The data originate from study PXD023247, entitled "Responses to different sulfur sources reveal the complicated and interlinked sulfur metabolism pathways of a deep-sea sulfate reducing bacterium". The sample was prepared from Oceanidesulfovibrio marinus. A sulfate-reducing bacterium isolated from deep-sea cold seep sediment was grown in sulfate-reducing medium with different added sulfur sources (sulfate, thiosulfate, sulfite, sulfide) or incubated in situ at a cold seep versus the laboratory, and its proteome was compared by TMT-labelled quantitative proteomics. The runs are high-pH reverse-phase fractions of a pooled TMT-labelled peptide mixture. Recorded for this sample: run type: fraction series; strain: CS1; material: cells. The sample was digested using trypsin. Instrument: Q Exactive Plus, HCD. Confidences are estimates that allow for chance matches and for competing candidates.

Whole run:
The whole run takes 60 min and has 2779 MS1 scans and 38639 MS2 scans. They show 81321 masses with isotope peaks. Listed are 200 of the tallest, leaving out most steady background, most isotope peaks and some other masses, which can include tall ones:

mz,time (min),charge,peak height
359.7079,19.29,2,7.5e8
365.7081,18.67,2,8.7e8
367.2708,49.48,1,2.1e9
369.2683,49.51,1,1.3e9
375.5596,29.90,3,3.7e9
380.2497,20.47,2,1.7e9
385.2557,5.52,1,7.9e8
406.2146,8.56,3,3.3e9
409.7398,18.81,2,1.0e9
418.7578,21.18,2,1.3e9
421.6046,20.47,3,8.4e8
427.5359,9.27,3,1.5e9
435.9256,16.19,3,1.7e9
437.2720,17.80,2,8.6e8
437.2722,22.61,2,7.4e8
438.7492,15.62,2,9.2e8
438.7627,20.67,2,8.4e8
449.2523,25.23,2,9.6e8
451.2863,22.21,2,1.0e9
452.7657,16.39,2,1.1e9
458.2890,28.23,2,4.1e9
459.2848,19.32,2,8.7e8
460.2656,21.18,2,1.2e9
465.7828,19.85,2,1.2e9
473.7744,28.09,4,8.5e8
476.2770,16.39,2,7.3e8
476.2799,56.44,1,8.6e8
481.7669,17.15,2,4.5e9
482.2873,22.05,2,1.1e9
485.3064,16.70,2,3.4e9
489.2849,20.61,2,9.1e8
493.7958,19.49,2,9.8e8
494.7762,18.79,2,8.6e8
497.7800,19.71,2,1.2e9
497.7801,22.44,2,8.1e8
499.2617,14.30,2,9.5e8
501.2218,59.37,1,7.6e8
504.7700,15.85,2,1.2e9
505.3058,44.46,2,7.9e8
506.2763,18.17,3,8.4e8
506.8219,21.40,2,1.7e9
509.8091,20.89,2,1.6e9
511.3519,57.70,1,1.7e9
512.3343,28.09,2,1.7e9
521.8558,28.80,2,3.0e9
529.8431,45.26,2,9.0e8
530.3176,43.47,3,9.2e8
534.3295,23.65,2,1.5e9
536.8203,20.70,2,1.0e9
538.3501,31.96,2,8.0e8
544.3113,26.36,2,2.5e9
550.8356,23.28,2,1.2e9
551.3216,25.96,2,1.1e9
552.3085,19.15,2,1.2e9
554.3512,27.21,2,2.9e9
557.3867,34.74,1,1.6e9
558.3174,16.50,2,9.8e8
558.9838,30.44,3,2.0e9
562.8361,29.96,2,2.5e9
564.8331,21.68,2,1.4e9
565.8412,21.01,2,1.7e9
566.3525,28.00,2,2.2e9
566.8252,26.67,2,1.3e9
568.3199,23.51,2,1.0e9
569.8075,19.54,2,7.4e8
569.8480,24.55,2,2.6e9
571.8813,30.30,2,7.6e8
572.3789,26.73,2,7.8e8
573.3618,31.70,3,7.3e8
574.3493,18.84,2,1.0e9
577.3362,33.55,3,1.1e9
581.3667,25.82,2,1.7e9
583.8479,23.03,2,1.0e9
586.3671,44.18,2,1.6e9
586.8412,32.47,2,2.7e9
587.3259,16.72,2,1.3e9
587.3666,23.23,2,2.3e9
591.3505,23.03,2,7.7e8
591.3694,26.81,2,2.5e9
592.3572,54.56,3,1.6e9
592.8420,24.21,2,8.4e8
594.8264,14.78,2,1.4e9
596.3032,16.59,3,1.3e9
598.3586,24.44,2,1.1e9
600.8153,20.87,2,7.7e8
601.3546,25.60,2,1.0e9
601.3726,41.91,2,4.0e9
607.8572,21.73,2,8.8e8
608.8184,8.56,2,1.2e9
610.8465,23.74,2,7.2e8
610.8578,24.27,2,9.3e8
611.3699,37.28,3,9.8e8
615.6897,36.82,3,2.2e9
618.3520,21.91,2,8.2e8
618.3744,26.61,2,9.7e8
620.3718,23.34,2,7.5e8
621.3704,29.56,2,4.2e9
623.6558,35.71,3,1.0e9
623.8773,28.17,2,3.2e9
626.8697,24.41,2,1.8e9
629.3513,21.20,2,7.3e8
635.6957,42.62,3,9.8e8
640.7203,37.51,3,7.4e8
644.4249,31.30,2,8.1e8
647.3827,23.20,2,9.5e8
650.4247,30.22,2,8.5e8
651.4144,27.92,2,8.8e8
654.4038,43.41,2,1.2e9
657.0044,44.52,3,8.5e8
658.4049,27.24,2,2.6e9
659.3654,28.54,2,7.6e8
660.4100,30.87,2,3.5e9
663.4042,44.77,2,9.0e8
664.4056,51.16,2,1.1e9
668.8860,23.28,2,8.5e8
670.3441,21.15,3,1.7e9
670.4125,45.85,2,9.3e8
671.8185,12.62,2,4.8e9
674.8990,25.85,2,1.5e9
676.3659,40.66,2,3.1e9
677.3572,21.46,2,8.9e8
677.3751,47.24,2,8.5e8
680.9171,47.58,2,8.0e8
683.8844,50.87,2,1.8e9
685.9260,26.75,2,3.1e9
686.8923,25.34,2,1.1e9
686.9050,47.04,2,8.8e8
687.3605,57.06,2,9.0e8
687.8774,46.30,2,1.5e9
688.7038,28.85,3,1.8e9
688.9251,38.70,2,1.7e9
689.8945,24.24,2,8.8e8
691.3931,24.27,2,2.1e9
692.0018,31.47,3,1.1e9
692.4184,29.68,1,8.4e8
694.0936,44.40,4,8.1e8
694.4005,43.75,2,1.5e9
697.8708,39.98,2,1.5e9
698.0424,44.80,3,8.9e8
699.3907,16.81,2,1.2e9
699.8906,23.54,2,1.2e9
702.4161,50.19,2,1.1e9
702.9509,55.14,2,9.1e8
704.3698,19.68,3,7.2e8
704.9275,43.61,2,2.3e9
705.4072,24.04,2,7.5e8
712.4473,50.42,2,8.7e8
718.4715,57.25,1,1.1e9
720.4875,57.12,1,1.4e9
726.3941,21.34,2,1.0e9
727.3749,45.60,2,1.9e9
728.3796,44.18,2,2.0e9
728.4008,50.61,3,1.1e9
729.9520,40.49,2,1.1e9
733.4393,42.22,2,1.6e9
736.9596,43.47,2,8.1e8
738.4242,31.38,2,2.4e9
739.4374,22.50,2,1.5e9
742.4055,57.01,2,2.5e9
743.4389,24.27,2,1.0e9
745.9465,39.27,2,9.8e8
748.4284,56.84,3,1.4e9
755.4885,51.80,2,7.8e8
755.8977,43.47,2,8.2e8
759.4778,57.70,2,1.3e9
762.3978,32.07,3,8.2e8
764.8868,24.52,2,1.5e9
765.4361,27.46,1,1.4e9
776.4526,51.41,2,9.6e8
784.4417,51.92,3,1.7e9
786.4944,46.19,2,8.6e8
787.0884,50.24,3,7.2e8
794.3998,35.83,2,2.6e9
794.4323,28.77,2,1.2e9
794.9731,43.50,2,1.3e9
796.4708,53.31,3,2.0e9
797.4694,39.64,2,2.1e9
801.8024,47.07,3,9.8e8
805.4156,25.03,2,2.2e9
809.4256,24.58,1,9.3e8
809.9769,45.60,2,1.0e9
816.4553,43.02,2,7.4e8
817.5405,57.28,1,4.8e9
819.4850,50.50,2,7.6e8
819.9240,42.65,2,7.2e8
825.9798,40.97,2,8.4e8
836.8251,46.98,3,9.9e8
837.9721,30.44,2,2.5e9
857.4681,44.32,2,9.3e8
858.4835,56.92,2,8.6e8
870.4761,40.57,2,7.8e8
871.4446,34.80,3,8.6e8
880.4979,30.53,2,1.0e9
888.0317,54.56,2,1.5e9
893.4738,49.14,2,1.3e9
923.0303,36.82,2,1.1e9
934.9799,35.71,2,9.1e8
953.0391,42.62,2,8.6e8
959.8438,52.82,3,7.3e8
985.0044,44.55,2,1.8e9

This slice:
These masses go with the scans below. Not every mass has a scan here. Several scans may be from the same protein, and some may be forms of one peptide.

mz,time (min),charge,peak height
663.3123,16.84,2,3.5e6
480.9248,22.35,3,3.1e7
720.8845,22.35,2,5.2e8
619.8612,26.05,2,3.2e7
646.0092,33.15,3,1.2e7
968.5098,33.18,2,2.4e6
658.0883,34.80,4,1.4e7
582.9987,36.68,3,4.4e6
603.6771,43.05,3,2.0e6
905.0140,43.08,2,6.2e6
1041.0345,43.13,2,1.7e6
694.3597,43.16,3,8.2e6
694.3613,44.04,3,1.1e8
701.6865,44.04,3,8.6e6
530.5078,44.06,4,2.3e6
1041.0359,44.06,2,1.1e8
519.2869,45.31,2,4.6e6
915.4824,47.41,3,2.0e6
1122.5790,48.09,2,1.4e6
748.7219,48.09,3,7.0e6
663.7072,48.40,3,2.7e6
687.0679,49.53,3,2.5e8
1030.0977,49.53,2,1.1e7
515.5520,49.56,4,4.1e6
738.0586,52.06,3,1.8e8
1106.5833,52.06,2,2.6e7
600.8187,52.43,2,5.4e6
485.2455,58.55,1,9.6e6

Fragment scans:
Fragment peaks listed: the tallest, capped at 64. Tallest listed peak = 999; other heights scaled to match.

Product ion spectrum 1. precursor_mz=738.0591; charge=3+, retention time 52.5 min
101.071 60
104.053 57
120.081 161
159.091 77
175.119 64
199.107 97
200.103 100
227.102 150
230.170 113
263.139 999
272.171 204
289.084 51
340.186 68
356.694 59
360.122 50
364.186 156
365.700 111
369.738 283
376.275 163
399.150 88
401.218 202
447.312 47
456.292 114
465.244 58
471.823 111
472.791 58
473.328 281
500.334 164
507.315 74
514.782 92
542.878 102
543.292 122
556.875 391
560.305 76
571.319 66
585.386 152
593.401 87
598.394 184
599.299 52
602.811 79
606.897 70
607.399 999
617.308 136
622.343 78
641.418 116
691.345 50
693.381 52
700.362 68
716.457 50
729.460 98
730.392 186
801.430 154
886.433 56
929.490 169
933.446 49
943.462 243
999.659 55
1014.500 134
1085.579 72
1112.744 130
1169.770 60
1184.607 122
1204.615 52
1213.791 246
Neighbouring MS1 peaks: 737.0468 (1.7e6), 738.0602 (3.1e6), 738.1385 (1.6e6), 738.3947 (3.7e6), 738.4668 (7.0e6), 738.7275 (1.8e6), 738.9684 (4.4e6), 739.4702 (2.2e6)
Assignment: (tmt)-ADNSLAQVGLAGWEDALPR
Certainty: almost certain
Annotated peaks:
mz,ion
101.071,imm Q
159.091,imm W
175.119,y1
230.170,whole tag
272.171,y2
456.292,y4
571.319,y5
599.299,b4-H2O
617.308,b4
700.362,y6
730.392,b5
801.430,b6
886.433,y7
929.490,b7
943.462,y8
1014.500,y9
1085.579,b9
1184.607,y11

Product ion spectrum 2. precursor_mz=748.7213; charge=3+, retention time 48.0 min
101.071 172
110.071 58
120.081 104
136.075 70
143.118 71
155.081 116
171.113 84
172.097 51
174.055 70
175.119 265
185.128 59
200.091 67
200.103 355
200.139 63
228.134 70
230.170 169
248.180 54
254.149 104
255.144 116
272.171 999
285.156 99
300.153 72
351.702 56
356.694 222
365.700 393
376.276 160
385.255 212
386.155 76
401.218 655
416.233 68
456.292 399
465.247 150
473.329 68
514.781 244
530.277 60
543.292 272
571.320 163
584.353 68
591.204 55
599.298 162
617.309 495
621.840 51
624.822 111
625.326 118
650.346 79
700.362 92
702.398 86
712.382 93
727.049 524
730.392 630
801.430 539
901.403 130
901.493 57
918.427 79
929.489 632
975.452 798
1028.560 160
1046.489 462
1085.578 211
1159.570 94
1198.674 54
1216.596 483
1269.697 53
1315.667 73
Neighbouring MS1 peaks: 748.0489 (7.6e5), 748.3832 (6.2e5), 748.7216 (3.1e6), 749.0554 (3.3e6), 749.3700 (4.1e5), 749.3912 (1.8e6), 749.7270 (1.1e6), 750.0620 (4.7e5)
Against scan 1, the neutral mass is about 31.99 Da heavier. Shared peaks include that scan's b6, b7, b9, y1, y2, y4, y5 and y6. Shifted by that mass: scan 1's y7 to 918.427, y8 to 975.452, y9 to 1046.489, y11 to 1216.596.
Assignment: (tmt)-ADNSLAQVGLAGW(diox)EDALPR
Certainty: highly likely
Annotated peaks:
mz,ion
101.071,imm Q
143.118,internal GL-CO
171.113,internal GL
175.119,y1
185.128,internal LA
200.103,internal AQ
200.139,internal QV-CO
228.134,internal QV
230.170,whole tag
255.144,y2-NH3
272.171,y2
285.156,internal QVG
300.153,internal DAL
385.255,y3
416.233,b2
456.292,y4
530.277,b3
571.320,y5
599.298,b4-H2O
617.309,b4
700.362,y6
702.398,a5
712.382,b5-H2O
730.392,b5
801.430,b6
901.403,y7-NH3
901.493,a7
918.427,y7
929.489,b7
975.452,y8
1028.560,b8
1046.489,y9
1085.578,b9
1159.570,y10
1216.596,y11
1269.697,b11
1315.667,y12

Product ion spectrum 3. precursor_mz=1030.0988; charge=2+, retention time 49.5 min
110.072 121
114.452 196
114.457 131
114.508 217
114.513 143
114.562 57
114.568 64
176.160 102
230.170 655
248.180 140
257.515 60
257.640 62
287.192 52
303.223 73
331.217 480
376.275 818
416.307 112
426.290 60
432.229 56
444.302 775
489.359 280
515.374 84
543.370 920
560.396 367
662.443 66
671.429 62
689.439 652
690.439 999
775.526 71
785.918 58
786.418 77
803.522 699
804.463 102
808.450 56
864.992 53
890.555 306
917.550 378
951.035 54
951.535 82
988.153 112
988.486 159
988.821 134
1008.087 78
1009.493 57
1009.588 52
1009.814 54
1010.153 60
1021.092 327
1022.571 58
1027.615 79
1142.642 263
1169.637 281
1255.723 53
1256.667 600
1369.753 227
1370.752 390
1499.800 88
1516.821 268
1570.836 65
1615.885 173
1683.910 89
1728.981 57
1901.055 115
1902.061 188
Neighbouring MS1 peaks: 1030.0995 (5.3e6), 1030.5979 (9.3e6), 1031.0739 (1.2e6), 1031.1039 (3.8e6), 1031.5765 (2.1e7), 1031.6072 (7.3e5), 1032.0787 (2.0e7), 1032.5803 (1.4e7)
Assignment: (tmt)-TIVFISHDLDEALK(tmt)
Certainty: almost certain
Annotated peaks:
mz,ion
110.072,imm H
230.170,whole tag
303.223,a1
331.217,b1
376.275,y1
416.307,a2
426.290,b2-H2O
444.302,b2
489.359,y2
515.374,a3
543.370,b3
560.396,y3
662.443,a4
671.429,y4-H2O
689.439,y4
690.439,b4
775.526,a5
785.918,b12++
786.418,b12++ 13C
803.522,b5
804.463,y5
808.450,y12++
864.992,y13++
890.555,b6
917.550,y6
1021.092,p-H2O++
1027.615,b7
1142.642,b8
1169.637,y8
1255.723,b9
1256.667,y9
1369.753,y10
1370.752,b10
1499.800,b11
1516.821,y11
1570.836,b12
1615.885,y12
1683.910,b13
1728.981,y13

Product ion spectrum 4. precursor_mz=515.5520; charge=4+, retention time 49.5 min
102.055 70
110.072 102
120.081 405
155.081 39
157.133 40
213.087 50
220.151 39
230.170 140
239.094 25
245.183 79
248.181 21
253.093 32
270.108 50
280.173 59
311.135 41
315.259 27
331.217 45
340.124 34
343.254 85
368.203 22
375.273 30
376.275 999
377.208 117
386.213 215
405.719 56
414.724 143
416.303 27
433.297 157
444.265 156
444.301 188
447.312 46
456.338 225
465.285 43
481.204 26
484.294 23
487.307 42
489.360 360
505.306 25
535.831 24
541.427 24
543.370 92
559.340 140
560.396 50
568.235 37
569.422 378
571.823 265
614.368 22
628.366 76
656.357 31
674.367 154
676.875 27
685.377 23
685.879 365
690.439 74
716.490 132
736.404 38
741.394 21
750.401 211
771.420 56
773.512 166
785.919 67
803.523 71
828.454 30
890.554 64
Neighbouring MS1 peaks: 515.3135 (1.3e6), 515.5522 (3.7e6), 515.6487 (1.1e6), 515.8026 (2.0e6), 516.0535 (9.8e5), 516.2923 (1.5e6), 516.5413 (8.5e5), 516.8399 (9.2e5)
The same neutral mass as scan 3, at another charge and at about the same time. Recurring here: that scan's b3, b4, b5, b6, b12++, y1, y2 and y3.
Assignment: (tmt)-TIVFISHDLDEALK(tmt)
Certainty: almost certain
Annotated peaks:
mz,ion
102.055,imm E
110.072,imm H
120.081,imm F
230.170,whole tag
245.183,y2++
253.093,internal HD
331.217,b1
340.124,internal SHD
376.275,y1
416.303,a2
444.301,b2
481.204,internal HDLD
489.360,y2
505.306,b7-H2O++
543.370,b3
560.396,y3
571.823,b8++
628.366,b9++
676.875,b10-H2O++
685.377,y10++
685.879,b10++
690.439,b4
741.394,b11-H2O++
750.401,b11++
785.919,b12++
803.523,b5
890.554,b6

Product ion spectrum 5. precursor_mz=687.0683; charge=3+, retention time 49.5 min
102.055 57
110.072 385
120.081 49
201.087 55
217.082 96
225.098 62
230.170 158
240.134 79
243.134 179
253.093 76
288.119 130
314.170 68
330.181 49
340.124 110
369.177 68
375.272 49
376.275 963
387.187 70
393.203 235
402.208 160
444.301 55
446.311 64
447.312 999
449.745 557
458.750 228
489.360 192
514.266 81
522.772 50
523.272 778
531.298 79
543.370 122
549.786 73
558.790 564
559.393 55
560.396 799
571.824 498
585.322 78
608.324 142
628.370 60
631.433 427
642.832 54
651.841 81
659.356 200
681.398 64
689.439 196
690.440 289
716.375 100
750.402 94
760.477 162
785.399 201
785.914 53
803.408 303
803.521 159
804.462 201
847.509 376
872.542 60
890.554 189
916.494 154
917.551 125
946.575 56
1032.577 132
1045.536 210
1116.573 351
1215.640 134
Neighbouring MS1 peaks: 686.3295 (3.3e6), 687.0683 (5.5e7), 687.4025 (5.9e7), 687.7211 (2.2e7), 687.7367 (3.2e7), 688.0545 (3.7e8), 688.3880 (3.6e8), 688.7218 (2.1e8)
Same neutral mass as scan 3, in a different charge state and at about the same time. The peaks in common include that scan's b6, b12++, y1, y2, y3, y4, y5 and y6.
Assignment: (tmt)-TIVFISHDLDEALK(tmt)
Certainty: almost certain
Annotated peaks:
mz,ion
102.055,imm E
110.072,imm H
120.081,imm F
230.170,whole tag
314.170,internal EAL
340.124,internal SHD
376.275,y1
444.301,b2
489.360,y2
543.370,b3
560.396,y3
571.824,b8++
585.322,y8++
628.370,b9++
689.439,y4
690.440,b4
750.402,b11++
785.914,b12++
803.521,b5
804.462,y5
872.542,b6-H2O
890.554,b6
917.551,y6
1032.577,y7
Another precursor seems to contribute: (tmt)-SDVQGSLEAVSEALAK(tmt)/3 at m/z 688.05, with y2 447.312, b3 531.298, y4 631.433, b4 659.356, b5 716.375, y5 760.477, b6 803.408, y6 847.509, b7 916.494, y7 946.575, b8 1045.536, b9 1116.573, b10 1215.640

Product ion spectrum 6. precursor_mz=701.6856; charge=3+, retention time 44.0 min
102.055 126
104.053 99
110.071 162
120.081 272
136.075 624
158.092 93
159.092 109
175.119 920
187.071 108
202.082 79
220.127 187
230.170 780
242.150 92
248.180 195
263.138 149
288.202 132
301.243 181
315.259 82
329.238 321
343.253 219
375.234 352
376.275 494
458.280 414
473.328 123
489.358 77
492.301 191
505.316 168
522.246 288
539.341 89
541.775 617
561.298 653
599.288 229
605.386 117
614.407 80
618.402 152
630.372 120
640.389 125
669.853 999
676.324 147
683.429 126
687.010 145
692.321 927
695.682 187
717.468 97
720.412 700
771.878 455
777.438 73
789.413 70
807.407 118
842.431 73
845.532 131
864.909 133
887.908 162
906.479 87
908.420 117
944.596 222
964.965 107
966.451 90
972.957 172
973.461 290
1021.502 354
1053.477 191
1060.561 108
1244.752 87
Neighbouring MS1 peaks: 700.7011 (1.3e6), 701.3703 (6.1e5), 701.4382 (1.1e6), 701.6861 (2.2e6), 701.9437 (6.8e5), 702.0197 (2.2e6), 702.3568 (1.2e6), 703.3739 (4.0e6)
Assignment: (tmt)-VYIDGEDVTALDGESLR with a sodium ion in place of a proton (+21.982 Da) (unlocalised)
Certainty: highly likely
Annotated peaks:
mz,ion
102.055,imm E
136.075,imm Y
158.092,y1-NH3
175.119,y1
187.071,internal GE
230.170,whole tag
288.202,y2
301.243,a1
329.238,b1
375.234,y3
492.301,b2
561.298,y5
599.288,y11++
605.386,b3
676.324,y6
692.321,y13++
695.682,p-H2O+++
720.412,b4
777.438,b5
789.413,y7
842.431,y8-H2O
887.908,y16++
906.479,b6
1060.561,y10

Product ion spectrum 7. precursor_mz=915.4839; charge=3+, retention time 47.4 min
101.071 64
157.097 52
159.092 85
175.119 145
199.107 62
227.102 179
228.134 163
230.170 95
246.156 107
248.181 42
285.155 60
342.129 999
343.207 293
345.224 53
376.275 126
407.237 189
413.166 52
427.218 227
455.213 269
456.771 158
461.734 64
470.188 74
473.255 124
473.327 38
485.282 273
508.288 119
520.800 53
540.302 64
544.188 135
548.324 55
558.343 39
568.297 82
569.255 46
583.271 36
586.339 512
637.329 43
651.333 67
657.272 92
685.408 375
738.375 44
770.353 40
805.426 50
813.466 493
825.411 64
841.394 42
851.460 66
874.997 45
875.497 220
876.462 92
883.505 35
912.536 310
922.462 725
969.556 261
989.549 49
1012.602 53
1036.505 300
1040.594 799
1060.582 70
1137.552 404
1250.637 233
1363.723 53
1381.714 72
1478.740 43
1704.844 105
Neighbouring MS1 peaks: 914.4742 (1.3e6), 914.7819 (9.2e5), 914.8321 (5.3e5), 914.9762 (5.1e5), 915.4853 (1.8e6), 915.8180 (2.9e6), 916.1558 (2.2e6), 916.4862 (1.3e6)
Assignment: (tmt)-DGAIVQVGAPEDILTNPSTEYVAR
Certainty: almost certain
Annotated peaks:
mz,ion
101.071,imm Q
157.097,internal VG
175.119,y1
199.107,internal PE-CO
227.102,internal PE
228.134,internal VQ
230.170,whole tag
246.156,y2
285.155,internal QVG
342.129,internal PED
345.224,y3
413.166,internal APED
455.213,internal PEDI
461.734,y8++
473.255,b3
508.288,y4
558.343,a4
568.297,internal PEDIL
586.339,b4
637.329,y5
685.408,b5
738.375,y6
813.466,b6
825.411,y7
912.536,b7
922.462,y8
969.556,b8
1012.602,a9
1036.505,y9
1040.594,b9
1137.552,y10
1250.637,y11
1363.723,y12
1381.714,b12
1478.740,y13
1704.844,y15

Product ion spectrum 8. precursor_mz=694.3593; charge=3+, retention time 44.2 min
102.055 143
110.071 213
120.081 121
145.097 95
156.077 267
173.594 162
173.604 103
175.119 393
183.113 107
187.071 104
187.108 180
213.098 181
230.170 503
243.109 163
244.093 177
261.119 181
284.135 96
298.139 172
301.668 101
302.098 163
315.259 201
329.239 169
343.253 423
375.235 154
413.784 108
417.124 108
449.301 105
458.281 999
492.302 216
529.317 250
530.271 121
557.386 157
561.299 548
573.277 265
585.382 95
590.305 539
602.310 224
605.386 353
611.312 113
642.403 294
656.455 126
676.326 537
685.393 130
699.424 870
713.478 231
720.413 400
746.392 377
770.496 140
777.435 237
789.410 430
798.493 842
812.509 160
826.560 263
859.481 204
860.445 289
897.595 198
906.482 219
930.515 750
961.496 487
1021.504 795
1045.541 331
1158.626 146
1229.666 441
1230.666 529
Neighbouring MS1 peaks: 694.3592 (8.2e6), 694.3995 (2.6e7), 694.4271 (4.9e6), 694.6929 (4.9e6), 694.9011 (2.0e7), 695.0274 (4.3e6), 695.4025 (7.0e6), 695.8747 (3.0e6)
Against scan 6, the neutral mass is about 21.98 Da lighter. Shared peaks include that scan's b4, b5, b6, y1, y3, y5, y6 and y7.
Assignment: (tmt)-VYIDGEDVTALDGESLR
Certainty: almost certain
Annotated peaks:
mz,ion
102.055,imm E
175.119,y1
230.170,whole tag
302.098,internal DGE
329.239,b1
375.235,y3
417.124,internal DGED
492.302,b2
561.299,y5
605.386,b3
676.326,y6
720.413,b4
777.435,b5
789.410,y7
860.445,y8
906.482,b6
961.496,y9
1021.504,b7
Another precursor seems to contribute: (tmt)-LDAIGVPGGFGR/2 at m/z 694.40, with b2 458.281, b3 529.317, y6 590.305, b4 642.403, b5 699.424, y8 746.392, b6 798.493, y9 859.481, y10 930.515, y11 1045.541

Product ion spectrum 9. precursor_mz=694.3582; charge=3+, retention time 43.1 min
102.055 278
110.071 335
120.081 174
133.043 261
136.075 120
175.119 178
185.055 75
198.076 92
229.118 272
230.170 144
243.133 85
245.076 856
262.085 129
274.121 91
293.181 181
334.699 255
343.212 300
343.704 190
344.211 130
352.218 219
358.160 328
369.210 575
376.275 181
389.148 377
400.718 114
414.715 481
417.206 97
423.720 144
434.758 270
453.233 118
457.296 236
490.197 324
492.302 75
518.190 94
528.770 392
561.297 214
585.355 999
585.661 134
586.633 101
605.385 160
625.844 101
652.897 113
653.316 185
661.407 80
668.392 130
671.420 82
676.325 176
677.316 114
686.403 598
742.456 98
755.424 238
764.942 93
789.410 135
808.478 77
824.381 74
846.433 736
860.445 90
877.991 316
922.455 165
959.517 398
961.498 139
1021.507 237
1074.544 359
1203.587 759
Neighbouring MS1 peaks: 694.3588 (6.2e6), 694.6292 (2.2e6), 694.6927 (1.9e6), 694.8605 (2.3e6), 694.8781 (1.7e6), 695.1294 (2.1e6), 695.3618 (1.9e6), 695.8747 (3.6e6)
The same precursor as scan 8. Recurring here: scan 8's b3, b7, y1, y5, y6, y7, y8 and y9.
Assignment: (tmt)-VYIDGEDVTALDGESLR
Certainty: highly likely
Annotated peaks:
mz,ion
102.055,imm E
136.075,imm Y
175.119,y1
230.170,whole tag
492.302,b2
561.297,y5
605.385,b3
676.325,y6
789.410,y7
860.445,y8
961.498,y9
1021.507,b7

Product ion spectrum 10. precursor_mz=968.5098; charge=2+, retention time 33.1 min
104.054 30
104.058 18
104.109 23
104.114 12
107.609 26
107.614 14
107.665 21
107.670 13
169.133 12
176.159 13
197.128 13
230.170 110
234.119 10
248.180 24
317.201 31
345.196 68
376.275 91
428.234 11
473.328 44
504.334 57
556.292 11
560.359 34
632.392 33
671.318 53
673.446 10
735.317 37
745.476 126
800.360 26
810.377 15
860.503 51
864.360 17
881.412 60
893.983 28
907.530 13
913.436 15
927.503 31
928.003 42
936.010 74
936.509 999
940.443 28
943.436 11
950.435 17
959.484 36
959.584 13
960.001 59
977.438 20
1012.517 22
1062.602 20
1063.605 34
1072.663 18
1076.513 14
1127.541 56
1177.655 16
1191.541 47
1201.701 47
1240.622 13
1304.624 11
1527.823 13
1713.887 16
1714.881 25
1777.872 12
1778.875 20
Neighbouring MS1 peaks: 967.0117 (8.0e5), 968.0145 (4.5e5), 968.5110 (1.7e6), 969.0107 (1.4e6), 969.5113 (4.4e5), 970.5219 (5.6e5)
Assignment: (tmt)-DM(ox)QDELVDLQQK(tmt)
Certainty: almost certain
Annotated peaks:
mz,ion
104.054,imm M
230.170,whole tag
317.201,a1
345.196,b1
376.275,y1
428.234,b2-CH4SO
504.334,y2
556.292,b3-CH4SO
632.392,y3
671.318,b4-CH4SO
735.317,b4
745.476,y4
800.360,b5-CH4SO
860.503,y5
864.360,b5
936.509,p-CH4SO++
960.001,p-NH3++
977.438,b6
1012.517,b7-CH4SO
1072.663,y7
1076.513,b7
1127.541,b8-CH4SO
1191.541,b8
1201.701,y8
1240.622,b9-CH4SO
1304.624,b9
1527.823,y11-CH4SO

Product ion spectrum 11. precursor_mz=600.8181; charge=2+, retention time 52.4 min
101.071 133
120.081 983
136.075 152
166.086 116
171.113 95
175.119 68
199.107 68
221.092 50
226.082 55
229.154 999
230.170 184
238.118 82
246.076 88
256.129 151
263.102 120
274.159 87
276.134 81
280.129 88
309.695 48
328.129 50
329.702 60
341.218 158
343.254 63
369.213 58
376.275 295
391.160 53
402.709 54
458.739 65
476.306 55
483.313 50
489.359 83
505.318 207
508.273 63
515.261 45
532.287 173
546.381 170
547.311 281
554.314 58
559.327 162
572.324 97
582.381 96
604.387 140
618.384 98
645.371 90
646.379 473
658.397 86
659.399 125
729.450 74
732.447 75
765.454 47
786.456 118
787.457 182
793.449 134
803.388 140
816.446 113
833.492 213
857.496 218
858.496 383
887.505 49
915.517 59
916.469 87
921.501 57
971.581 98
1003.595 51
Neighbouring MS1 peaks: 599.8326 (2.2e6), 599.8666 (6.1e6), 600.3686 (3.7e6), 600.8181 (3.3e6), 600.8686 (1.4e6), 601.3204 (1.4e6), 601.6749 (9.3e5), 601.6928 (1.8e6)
Assignment: (tmt)-LGM(ox)VFQNF
Certainty: almost certain
Annotated peaks:
mz,ion
101.071,imm Q
120.081,imm F
166.086,y1
230.170,whole tag
263.102,y2-NH3
280.129,y2
343.254,b1
391.160,y3-NH3
483.313,b3-CH4SO
547.311,b3
582.381,b4-CH4SO
618.384,a4
646.379,b4
729.450,b5-CH4SO
765.454,a5
793.449,b5
921.501,b6

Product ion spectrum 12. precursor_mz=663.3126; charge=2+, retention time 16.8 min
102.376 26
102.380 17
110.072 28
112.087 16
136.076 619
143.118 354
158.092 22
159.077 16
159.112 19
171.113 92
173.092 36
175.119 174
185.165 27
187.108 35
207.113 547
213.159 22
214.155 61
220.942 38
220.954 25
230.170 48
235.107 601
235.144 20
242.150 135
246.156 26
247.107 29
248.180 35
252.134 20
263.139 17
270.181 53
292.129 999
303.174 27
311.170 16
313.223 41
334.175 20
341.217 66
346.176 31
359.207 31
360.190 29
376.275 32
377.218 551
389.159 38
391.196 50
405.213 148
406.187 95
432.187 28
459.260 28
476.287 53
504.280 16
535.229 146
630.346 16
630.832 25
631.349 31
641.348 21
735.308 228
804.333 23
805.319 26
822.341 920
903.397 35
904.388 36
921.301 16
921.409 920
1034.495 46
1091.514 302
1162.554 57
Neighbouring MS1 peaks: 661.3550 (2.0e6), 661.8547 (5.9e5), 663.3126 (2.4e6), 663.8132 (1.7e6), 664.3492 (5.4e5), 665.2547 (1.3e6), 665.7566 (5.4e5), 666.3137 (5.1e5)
Assignment: YAGIVSAEEC(cam)AR
Certainty: almost certain
Annotated peaks:
mz,ion
112.087,imm R-NH3
136.076,imm Y
143.118,internal GI-CO
158.092,y1-NH3
159.077,internal SA
159.112,internal VS-CO
171.113,internal GI
175.119,y1
185.165,internal IV-CO
187.108,internal VS
207.113,a2
213.159,internal IV
235.107,b2
242.150,internal AGI
246.156,y2
270.181,internal GIV
292.129,b3
341.217,internal AGIV
377.218,a4
389.159,y3-NH3
405.213,b4
406.187,y3
476.287,a5
504.280,b5
535.229,y4
735.308,y6
804.333,y7-H2O
805.319,y7-NH3
822.341,y7
903.397,y8-H2O
904.388,y8-NH3
921.409,y8
1034.495,y9
1091.514,y10
1162.554,y11

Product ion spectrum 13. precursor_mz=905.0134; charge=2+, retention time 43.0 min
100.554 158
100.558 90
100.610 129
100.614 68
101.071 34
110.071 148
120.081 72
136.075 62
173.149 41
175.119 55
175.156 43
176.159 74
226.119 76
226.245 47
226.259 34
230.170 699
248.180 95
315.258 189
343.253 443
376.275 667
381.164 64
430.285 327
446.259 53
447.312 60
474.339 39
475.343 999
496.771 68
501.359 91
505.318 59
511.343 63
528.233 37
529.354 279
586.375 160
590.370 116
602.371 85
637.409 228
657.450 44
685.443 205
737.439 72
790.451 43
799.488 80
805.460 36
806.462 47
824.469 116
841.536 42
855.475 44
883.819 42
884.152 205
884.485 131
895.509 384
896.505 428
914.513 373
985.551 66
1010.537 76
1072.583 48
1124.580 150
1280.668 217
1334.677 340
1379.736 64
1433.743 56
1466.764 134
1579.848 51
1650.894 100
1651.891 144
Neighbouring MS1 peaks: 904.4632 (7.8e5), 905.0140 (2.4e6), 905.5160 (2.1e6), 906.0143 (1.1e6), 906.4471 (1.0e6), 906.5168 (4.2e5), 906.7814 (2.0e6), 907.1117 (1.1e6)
Assignment: (tmt)-LSVGVNN(deam)ASFDVK(tmt)
Certainty: almost certain
Annotated peaks:
mz,ion
120.081,imm F
230.170,whole tag
315.258,a1
343.253,b1
376.275,y1
430.285,b2
475.343,y2
501.359,a3
511.343,b3-H2O
529.354,b3
586.375,b4
590.370,y3
657.450,a5
685.443,b5
737.439,y4
799.488,b6
806.462,y5-H2O
824.469,y5
895.509,y6
896.505,p-NH3++
914.513,b7
985.551,b8
1010.537,y7
1072.583,b9
1124.580,y8
1280.668,y10
1334.677,b11
1379.736,y11
1433.743,b12
1466.764,y12

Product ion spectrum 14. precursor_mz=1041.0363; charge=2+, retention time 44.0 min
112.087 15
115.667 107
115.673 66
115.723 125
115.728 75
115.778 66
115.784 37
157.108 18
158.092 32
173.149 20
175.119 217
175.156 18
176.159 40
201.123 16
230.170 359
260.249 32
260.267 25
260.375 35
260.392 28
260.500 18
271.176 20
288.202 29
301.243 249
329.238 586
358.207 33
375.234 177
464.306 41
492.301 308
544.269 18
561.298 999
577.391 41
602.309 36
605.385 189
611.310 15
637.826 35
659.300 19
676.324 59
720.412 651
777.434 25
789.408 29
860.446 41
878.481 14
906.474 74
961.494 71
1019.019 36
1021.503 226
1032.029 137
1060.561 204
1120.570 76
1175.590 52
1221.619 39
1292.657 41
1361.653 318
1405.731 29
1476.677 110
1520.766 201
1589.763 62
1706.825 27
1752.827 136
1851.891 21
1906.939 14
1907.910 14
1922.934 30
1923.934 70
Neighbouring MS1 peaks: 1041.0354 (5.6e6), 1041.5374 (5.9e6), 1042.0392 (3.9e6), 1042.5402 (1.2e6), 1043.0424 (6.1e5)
The same neutral mass as scan 8, at another charge and at about the same time. Shared peaks include that scan's b7, y1, y3, y5, y6, y7, y8 and y9.
Assignment: (tmt)-VYIDGEDVTALDGESLR
Certainty: almost certain
Annotated peaks:
mz,ion
112.087,imm R-NH3
157.108,y1-H2O
158.092,y1-NH3
175.119,y1
201.123,internal VT
230.170,whole tag
271.176,y2-NH3
288.202,y2
301.243,a1
329.238,b1
358.207,y3-NH3
375.234,y3
464.306,a2
492.301,b2
544.269,y5-NH3
561.298,y5
577.391,a3
605.385,b3
659.300,y6-NH3
676.324,y6
720.412,b4
777.434,b5
789.408,y7
860.446,y8
878.481,a6
906.474,b6
961.494,y9
1021.503,b7
1032.029,p-H2O++
1060.561,y10
1120.570,b8
1175.590,y11
1221.619,b9
1292.657,b10
1361.653,y13
1405.731,b11
1476.677,y14
1520.766,b12
1589.763,y15
1706.825,b14
1752.827,y16
1906.939,b16

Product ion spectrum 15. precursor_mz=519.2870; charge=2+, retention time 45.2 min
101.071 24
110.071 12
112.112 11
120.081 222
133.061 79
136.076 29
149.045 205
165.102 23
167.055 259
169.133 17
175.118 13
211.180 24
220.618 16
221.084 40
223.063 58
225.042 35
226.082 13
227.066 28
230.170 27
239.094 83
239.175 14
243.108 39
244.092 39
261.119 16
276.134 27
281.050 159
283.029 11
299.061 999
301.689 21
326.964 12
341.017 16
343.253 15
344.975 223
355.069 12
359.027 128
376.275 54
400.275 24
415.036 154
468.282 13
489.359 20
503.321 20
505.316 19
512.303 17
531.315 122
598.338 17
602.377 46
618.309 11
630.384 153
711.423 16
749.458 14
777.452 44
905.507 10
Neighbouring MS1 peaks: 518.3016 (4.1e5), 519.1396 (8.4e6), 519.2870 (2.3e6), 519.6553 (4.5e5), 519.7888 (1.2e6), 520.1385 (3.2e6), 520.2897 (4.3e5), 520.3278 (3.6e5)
Assignment: (tmt)-LGMVFQN
Certainty: almost certain
Annotated peaks:
mz,ion
101.071,imm Q
120.081,imm F
133.061,y1
230.170,whole tag
243.108,y2-H2O
244.092,y2-NH3
261.119,y2
343.253,b1
400.275,b2
503.321,a3
531.315,b3
630.384,b4
749.458,a5
777.452,b5
905.507,b6

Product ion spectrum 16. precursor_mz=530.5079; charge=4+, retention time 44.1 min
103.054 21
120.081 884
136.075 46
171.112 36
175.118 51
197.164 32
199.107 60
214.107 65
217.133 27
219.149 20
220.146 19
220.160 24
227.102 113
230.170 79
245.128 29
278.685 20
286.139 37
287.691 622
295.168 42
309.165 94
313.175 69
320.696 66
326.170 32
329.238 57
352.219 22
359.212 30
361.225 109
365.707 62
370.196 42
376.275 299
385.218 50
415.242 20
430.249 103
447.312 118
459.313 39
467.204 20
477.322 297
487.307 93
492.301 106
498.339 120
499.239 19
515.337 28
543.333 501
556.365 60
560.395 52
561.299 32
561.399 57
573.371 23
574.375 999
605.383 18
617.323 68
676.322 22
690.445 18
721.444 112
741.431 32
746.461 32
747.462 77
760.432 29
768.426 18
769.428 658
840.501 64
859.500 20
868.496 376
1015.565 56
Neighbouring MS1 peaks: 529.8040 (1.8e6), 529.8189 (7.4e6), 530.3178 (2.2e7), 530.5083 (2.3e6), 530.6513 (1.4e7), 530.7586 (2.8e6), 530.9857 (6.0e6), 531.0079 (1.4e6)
Assignment: (tmt)-VYIDGEDVTALDGESLR + a calcium ion in place of two protons (+37.947 Da) (site open)
Certainty: less likely
Annotated peaks:
mz,ion
136.075,imm Y
175.118,y1
230.170,whole tag
329.238,b1
492.301,b2
561.299,y5
605.383,b3
676.322,y6

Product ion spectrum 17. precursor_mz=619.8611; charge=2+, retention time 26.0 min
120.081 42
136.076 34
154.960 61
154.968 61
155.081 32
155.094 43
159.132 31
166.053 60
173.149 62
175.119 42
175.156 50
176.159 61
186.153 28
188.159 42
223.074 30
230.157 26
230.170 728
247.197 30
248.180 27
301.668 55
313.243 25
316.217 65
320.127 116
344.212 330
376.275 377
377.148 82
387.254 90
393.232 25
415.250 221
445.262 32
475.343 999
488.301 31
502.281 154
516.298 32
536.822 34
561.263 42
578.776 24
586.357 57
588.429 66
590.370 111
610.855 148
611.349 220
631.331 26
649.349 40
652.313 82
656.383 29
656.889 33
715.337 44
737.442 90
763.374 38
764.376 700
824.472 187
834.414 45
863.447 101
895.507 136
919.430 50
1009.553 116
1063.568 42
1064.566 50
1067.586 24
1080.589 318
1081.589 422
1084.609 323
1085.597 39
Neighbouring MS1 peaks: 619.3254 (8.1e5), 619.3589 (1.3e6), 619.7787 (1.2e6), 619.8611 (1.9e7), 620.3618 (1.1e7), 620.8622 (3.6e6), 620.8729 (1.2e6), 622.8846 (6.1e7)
Relative to scan 13, this peptide measures about 570.30 Da lighter. The peaks in common include that scan's y1, y2, y3, y4, y5 and y6. Shifted by that mass: scan 13's b7 to 344.212 (b1 here), b8 to 415.250 (b2 here), b9 to 502.281 (b3 here), b11 to 764.376 (b5 here), b12 to 863.447 (b6 here).
Assignment: (tmt)-NASFDVK(tmt)
Certainty: almost certain
Annotated peaks:
mz,ion
120.081,imm F
230.170,whole tag
316.217,a1
344.212,b1
376.275,y1
387.254,a2
415.250,b2
475.343,y2
502.281,b3
590.370,y3
610.855,p-H2O++
611.349,p-NH3++
649.349,b4
737.442,y4
764.376,b5
824.472,y5
863.447,b6
895.507,y6

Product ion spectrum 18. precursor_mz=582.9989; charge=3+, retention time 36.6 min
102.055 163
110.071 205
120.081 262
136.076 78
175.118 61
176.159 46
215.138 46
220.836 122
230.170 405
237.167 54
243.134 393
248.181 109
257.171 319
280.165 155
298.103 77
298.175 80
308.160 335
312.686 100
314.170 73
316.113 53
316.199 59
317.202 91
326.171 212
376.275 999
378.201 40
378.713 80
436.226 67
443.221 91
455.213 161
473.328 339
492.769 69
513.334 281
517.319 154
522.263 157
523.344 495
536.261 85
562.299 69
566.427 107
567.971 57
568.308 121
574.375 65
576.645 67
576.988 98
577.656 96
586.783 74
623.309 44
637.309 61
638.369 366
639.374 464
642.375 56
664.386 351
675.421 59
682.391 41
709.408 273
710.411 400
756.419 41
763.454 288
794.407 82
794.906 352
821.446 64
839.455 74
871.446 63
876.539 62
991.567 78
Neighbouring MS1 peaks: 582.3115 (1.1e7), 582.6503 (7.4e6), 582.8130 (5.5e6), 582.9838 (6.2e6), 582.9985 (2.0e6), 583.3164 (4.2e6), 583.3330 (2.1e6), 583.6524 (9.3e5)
Assignment: (tmt)-SSLFVLDNEHK(tmt)
Certainty: almost certain
Annotated peaks:
mz,ion
102.055,imm E
110.071,imm H
120.081,imm F
230.170,whole tag
257.171,y2++
312.686,y3-H2O++
317.202,b1
376.275,y1
378.713,y4++
436.226,y5++
492.769,y6++
513.334,y2
517.319,b3
576.988,p-H2O+++
642.375,y3
664.386,b4
756.419,y4
763.454,b5
871.446,y5
876.539,b6
991.567,b7

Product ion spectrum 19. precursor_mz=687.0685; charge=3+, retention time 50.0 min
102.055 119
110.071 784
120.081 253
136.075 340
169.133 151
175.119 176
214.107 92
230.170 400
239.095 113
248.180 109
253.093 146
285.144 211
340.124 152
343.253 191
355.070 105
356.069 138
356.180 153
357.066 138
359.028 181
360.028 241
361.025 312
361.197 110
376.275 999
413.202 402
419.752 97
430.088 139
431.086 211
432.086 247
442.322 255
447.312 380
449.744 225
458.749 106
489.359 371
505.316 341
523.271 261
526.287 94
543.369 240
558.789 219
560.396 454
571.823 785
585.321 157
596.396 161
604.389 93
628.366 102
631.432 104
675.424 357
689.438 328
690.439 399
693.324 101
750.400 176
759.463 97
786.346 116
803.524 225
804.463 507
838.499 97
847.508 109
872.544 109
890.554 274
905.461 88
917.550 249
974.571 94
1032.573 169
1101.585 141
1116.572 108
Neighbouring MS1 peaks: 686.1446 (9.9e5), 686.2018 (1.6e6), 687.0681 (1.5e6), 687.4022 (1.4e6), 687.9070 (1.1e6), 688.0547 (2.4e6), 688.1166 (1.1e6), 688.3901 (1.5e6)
Same precursor as scan 5. Recurring here: scan 5's y1, y2, y3, y4, y5, y6, y7 and y8++.
Assignment: (tmt)-TIVFISHDLDEALK(tmt)
Certainty: almost certain
Annotated peaks:
mz,ion
102.055,imm E
110.071,imm H
120.081,imm F
230.170,whole tag
253.093,internal HD
340.124,internal SHD
376.275,y1
489.359,y2
543.369,b3
560.396,y3
571.823,b8++
585.321,y8++
628.366,b9++
689.438,y4
690.439,b4
750.400,b11++
803.524,b5
804.463,y5
872.544,b6-H2O
890.554,b6
917.550,y6
1032.573,y7

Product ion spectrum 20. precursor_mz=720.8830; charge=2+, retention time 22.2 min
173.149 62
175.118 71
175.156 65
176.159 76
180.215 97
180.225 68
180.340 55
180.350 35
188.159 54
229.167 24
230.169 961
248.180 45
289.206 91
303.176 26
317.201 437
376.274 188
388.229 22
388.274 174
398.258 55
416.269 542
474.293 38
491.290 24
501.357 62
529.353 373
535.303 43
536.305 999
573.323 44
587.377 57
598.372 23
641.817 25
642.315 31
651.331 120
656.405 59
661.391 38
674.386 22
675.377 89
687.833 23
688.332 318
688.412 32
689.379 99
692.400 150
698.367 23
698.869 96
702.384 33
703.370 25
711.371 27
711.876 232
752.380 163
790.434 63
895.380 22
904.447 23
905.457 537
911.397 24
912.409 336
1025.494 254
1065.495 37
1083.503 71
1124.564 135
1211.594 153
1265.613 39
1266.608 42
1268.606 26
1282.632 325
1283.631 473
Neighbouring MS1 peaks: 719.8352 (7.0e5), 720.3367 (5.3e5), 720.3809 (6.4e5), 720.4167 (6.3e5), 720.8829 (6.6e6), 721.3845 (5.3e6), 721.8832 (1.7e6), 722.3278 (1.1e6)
Assignment: (tmt)-SVIC(cam)TDC(cam)K(tmt)
Certainty: almost certain
Annotated peaks:
mz,ion
230.169,whole tag
289.206,a1
317.201,b1
376.274,y1
388.274,a2
398.258,b2-H2O
416.269,b2
501.357,a3
529.353,b3
536.305,y2
651.331,y3
661.391,a4
689.379,b4
711.876,p-H2O++
752.380,y4
790.434,b5
895.380,y5-NH3
905.457,b6
912.409,y5
1025.494,y6
1065.495,b7
1124.564,y7

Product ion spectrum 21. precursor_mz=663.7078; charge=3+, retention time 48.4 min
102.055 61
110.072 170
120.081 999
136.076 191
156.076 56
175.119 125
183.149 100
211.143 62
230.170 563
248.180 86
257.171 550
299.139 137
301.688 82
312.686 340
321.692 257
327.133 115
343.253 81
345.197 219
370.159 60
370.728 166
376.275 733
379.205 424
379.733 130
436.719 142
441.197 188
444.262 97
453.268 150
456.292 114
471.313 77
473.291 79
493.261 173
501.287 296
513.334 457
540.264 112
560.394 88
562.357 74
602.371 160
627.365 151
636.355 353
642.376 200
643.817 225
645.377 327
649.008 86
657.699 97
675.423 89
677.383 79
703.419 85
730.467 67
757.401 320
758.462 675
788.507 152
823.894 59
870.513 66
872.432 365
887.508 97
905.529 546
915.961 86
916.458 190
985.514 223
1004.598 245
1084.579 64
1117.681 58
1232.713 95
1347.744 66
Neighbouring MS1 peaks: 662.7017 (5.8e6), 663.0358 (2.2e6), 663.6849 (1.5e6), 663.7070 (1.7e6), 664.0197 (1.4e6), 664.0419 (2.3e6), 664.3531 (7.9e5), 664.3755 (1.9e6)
Relative to scan 18, this peptide measures about 242.13 Da heavier. The peaks in common include that scan's y1, y2, y2++ and y3.
Assignment: (tmt)-AGLSSLFVLDN(deam)EHK(tmt)
Certainty: almost certain
Annotated peaks:
mz,ion
102.055,imm E
110.072,imm H
120.081,imm F
230.170,whole tag
257.171,y2++
312.686,y3-H2O++
321.692,y3++
376.275,y1
379.205,y4++
436.719,y5++
471.313,b3
493.261,y6++
513.334,y2
627.365,b5-H2O
642.376,y3
645.377,b5
657.699,p-H2O+++
730.467,a6
757.401,y4
758.462,b6
872.432,y5
905.529,b7
985.514,y6
1004.598,b8
1084.579,y7
1117.681,b9
1232.713,b10
1347.744,b11

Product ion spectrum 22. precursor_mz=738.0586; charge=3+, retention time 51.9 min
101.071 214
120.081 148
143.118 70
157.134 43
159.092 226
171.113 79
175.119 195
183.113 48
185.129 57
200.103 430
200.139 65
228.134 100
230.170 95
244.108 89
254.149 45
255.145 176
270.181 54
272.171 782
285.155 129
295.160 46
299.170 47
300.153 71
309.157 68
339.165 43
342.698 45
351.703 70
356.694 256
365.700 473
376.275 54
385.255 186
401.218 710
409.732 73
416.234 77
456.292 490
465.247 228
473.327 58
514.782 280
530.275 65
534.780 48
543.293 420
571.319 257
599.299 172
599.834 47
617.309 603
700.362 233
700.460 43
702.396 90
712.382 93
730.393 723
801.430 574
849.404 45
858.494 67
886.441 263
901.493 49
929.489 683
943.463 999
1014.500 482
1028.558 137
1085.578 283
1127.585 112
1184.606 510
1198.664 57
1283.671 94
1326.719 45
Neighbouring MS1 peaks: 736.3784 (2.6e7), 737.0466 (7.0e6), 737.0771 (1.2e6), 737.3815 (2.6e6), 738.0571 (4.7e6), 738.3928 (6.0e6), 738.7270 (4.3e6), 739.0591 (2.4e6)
Same precursor as scan 1. Shared peaks include that scan's y2, y4, y5, y6, y7, y8, y9 and y11.
Assignment: (tmt)-ADNSLAQVGLAGWEDALPR
Certainty: almost certain
Annotated peaks:
mz,ion
101.071,imm Q
143.118,internal GL-CO
157.134,internal LA-CO
159.092,imm W
171.113,internal GL
175.119,y1
185.129,internal LA
200.103,internal AQ
200.139,internal QV-CO
228.134,internal QV
230.170,whole tag
244.108,internal GW
255.145,y2-NH3
270.181,internal VGL
272.171,y2
285.155,internal QVG
299.170,internal AQV
300.153,internal DAL
385.255,y3
416.234,b2
456.292,y4
530.275,b3
571.319,y5
599.299,b4-H2O
617.309,b4
700.362,y6
702.396,a5
712.382,b5-H2O
730.393,b5
801.430,b6
886.441,y7
901.493,a7
929.489,b7
943.463,y8
1014.500,y9
1028.558,b8
1085.578,b9
1127.585,y10
1184.606,y11
1198.664,b10
1283.671,y12
1326.719,b12

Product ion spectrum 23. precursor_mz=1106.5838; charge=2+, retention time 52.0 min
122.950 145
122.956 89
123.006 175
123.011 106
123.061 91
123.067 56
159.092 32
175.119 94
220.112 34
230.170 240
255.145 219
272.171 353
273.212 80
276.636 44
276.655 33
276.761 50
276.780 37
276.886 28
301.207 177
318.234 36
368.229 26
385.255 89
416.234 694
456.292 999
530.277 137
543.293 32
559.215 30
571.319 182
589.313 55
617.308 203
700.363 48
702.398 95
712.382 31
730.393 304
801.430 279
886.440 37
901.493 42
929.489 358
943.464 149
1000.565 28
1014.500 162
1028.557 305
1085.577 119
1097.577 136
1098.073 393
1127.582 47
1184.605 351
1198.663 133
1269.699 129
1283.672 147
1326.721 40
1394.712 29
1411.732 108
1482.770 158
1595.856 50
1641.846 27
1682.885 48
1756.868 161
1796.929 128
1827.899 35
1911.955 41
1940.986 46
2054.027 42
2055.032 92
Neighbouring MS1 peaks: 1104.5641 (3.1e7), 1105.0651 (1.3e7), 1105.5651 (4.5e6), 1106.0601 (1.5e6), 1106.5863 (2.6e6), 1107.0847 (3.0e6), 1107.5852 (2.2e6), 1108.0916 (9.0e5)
The same neutral mass as scan 22, in a different charge state and at about the same time. Shared peaks include scan 22's y5, y6, y7, y8, y9, y10, y11 and y12.
Assignment: (tmt)-ADNSLAQVGLAGWEDALPR
Certainty: almost certain
Annotated peaks:
mz,ion
159.092,imm W
175.119,y1
230.170,whole tag
255.145,y2-NH3
272.171,y2
273.212,a1
301.207,b1
368.229,y3-NH3
385.255,y3
416.234,b2
456.292,y4
530.277,b3
571.319,y5
589.313,a4
617.308,b4
700.363,y6
702.398,a5
712.382,b5-H2O
730.393,b5
801.430,b6
886.440,y7
901.493,a7
929.489,b7
943.464,y8
1000.565,a8
1014.500,y9
1028.557,b8
1085.577,b9
1097.577,p-H2O++
1098.073,p-NH3++
1127.582,y10
1184.605,y11
1198.663,b10
1269.699,b11
1283.672,y12
1326.721,b12
1394.712,y13-NH3
1411.732,y13
1482.770,y14
1595.856,y15
1641.846,b14
1682.885,y16
1756.868,b15
1796.929,y17
1827.899,b16
1911.955,y18
1940.986,b17

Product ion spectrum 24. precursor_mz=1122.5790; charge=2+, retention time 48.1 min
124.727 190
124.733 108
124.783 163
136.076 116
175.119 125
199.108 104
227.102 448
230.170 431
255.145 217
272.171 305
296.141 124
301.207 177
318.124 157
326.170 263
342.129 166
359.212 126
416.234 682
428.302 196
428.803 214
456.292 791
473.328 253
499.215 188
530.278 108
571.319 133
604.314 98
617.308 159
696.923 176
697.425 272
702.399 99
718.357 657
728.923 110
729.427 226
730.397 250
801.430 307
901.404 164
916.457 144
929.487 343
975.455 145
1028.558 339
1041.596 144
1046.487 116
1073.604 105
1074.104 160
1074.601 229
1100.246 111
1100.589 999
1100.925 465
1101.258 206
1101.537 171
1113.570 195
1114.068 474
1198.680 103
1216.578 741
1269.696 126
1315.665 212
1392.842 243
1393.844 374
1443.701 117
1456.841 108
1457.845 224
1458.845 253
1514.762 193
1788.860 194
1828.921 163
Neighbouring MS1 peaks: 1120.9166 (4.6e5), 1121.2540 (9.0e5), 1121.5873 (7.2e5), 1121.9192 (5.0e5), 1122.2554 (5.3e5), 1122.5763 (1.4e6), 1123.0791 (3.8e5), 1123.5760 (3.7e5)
The same neutral mass as scan 2, in a different charge state and at about the same time. The peaks in common include scan 2's b11, y1, y2, y4, y5, y8, y9 and y12.
Assignment: (tmt)-ADNSLAQVGLAGW(diox)EDALPR
Certainty: highly likely
Annotated peaks:
mz,ion
175.119,y1
230.170,whole tag
255.145,y2-NH3
272.171,y2
301.207,b1
416.234,b2
456.292,y4
530.278,b3
571.319,y5
617.308,b4
702.399,a5
730.397,b5
801.430,b6
901.404,y7-NH3
929.487,b7
975.455,y8
1028.558,b8
1046.487,y9
1113.570,p-H2O++
1114.068,p-NH3++
1269.696,b11
1315.665,y12
1514.762,y14
1788.860,b15
1828.921,y17

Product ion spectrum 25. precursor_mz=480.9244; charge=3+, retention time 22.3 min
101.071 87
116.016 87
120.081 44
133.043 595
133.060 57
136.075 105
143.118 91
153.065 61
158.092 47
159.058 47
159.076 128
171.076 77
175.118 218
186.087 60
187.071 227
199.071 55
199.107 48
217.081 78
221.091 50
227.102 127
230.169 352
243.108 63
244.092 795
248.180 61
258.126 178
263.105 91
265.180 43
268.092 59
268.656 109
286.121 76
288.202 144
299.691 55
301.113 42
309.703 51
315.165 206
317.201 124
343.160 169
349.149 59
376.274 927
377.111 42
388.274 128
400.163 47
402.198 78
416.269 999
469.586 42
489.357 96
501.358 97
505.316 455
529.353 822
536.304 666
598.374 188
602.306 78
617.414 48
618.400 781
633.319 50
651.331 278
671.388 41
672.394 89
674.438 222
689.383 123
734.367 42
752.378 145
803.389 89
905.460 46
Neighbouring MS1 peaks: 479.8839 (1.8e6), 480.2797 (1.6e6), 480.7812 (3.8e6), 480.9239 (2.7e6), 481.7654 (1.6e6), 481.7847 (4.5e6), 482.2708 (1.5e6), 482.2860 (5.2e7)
Same neutral mass as scan 20, in a different charge state and at about the same time. The peaks in common include scan 20's b2, b3, b4, b6, y1, y2, y3 and y4.
Assignment: (tmt)-SVIC(cam)TDC(cam)K(tmt)
Certainty: almost certain
Annotated peaks:
mz,ion
133.043,imm C(cam)
230.169,whole tag
268.656,y2++
317.201,b1
376.274,y1
377.111,internal C(cam)TD
388.274,a2
416.269,b2
501.358,a3
529.353,b3
536.304,y2
633.319,y3-H2O
651.331,y3
689.383,b4
734.367,y4-H2O
752.378,y4
905.460,b6

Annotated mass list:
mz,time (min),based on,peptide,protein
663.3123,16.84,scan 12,YAGIVSAEEC(cam)AR,Glycine betaine/L-proline ABC transporter ATP-binding protein (A0A6P1ZPP9)
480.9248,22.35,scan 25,(tmt)-SVIC(cam)TDC(cam)K(tmt),Glycine betaine/L-proline ABC transporter ATP-binding protein (A0A6P1ZPP9)
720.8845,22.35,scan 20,(tmt)-SVIC(cam)TDC(cam)K(tmt),Glycine betaine/L-proline ABC transporter ATP-binding protein (A0A6P1ZPP9)
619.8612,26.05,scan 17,(tmt)-NASFDVK(tmt),Glycine betaine/L-proline ABC transporter ATP-binding protein (A0A6P1ZPP9)
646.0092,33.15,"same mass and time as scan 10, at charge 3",(tmt)-DM(ox)QDELVDLQQK(tmt),Glycine betaine/L-proline ABC transporter ATP-binding protein (A0A6P1ZPP9)
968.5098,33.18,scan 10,(tmt)-DM(ox)QDELVDLQQK(tmt),Glycine betaine/L-proline ABC transporter ATP-binding protein (A0A6P1ZPP9)
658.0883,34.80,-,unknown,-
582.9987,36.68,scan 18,(tmt)-SSLFVLDNEHK(tmt),Glycine betaine/L-proline ABC transporter ATP-binding protein (A0A6P1ZPP9)
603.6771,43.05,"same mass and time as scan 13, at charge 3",(tmt)-LSVGVNN(deam)ASFDVK(tmt),Glycine betaine/L-proline ABC transporter ATP-binding protein (A0A6P1ZPP9)
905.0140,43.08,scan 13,(tmt)-LSVGVNN(deam)ASFDVK(tmt),Glycine betaine/L-proline ABC transporter ATP-binding protein (A0A6P1ZPP9)
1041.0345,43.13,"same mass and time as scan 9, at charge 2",(tmt)-VYIDGEDVTALDGESLR,Glycine betaine/L-proline ABC transporter ATP-binding protein (A0A6P1ZPP9)
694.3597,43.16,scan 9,(tmt)-VYIDGEDVTALDGESLR,Glycine betaine/L-proline ABC transporter ATP-binding protein (A0A6P1ZPP9)
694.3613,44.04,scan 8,(tmt)-VYIDGEDVTALDGESLR,Glycine betaine/L-proline ABC transporter ATP-binding protein (A0A6P1ZPP9)
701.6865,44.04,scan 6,(tmt)-VYIDGEDVTALDGESLR + a sodium ion in place of a proton (+21.982 Da) (site open),Glycine betaine/L-proline ABC transporter ATP-binding protein (A0A6P1ZPP9)
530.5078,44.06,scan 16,(tmt)-VYIDGEDVTALDGESLR + a calcium ion in place of two protons (+37.947 Da) (site open) (only a guess),"Glycine betaine/L-proline ABC transporter ATP-binding protein (A0A6P1ZPP9), if the peptide is right"
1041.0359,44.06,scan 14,(tmt)-VYIDGEDVTALDGESLR,Glycine betaine/L-proline ABC transporter ATP-binding protein (A0A6P1ZPP9)
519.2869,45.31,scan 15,(tmt)-LGMVFQN,Glycine betaine/L-proline ABC transporter ATP-binding protein (A0A6P1ZPP9)
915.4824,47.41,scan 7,(tmt)-DGAIVQVGAPEDILTNPSTEYVAR,Glycine betaine/L-proline ABC transporter ATP-binding protein (A0A6P1ZPP9)
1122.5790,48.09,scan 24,(tmt)-ADNSLAQVGLAGW(diox)EDALPR,Glycine betaine/L-proline ABC transporter ATP-binding protein (A0A6P1ZPP9)
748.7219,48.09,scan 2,(tmt)-ADNSLAQVGLAGW(diox)EDALPR,Glycine betaine/L-proline ABC transporter ATP-binding protein (A0A6P1ZPP9)
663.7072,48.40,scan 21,(tmt)-AGLSSLFVLDN(deam)EHK(tmt),Glycine betaine/L-proline ABC transporter ATP-binding protein (A0A6P1ZPP9)
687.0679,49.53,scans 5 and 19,(tmt)-TIVFISHDLDEALK(tmt),Glycine betaine/L-proline ABC transporter ATP-binding protein (A0A6P1ZPP9)
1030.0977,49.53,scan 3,(tmt)-TIVFISHDLDEALK(tmt),Glycine betaine/L-proline ABC transporter ATP-binding protein (A0A6P1ZPP9)
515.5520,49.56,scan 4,(tmt)-TIVFISHDLDEALK(tmt),Glycine betaine/L-proline ABC transporter ATP-binding protein (A0A6P1ZPP9)
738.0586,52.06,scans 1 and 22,(tmt)-ADNSLAQVGLAGWEDALPR,Glycine betaine/L-proline ABC transporter ATP-binding protein (A0A6P1ZPP9)
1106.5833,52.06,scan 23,(tmt)-ADNSLAQVGLAGWEDALPR,Glycine betaine/L-proline ABC transporter ATP-binding protein (A0A6P1ZPP9)
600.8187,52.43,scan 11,(tmt)-LGM(ox)VFQNF,Glycine betaine/L-proline ABC transporter ATP-binding protein (A0A6P1ZPP9)
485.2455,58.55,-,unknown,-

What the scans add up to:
- Scans 1, 2, 3, 4, 5, 6, 7, 8, 9, 10, 11, 12, 13, 14, 15, 17, 18, 19, 20, 21, 22, 23, 24 and 25: 13 peptides of Glycine betaine/L-proline ABC transporter ATP-binding protein (DQK91_00750, A0A6P1ZPP9). These scans cover residues 39-51, 84-100, 107-114, 144-162, 201-212, 216-229, 239-262, 303-328 and 339-346 of its 411 residues. Scan 16 may belong here too.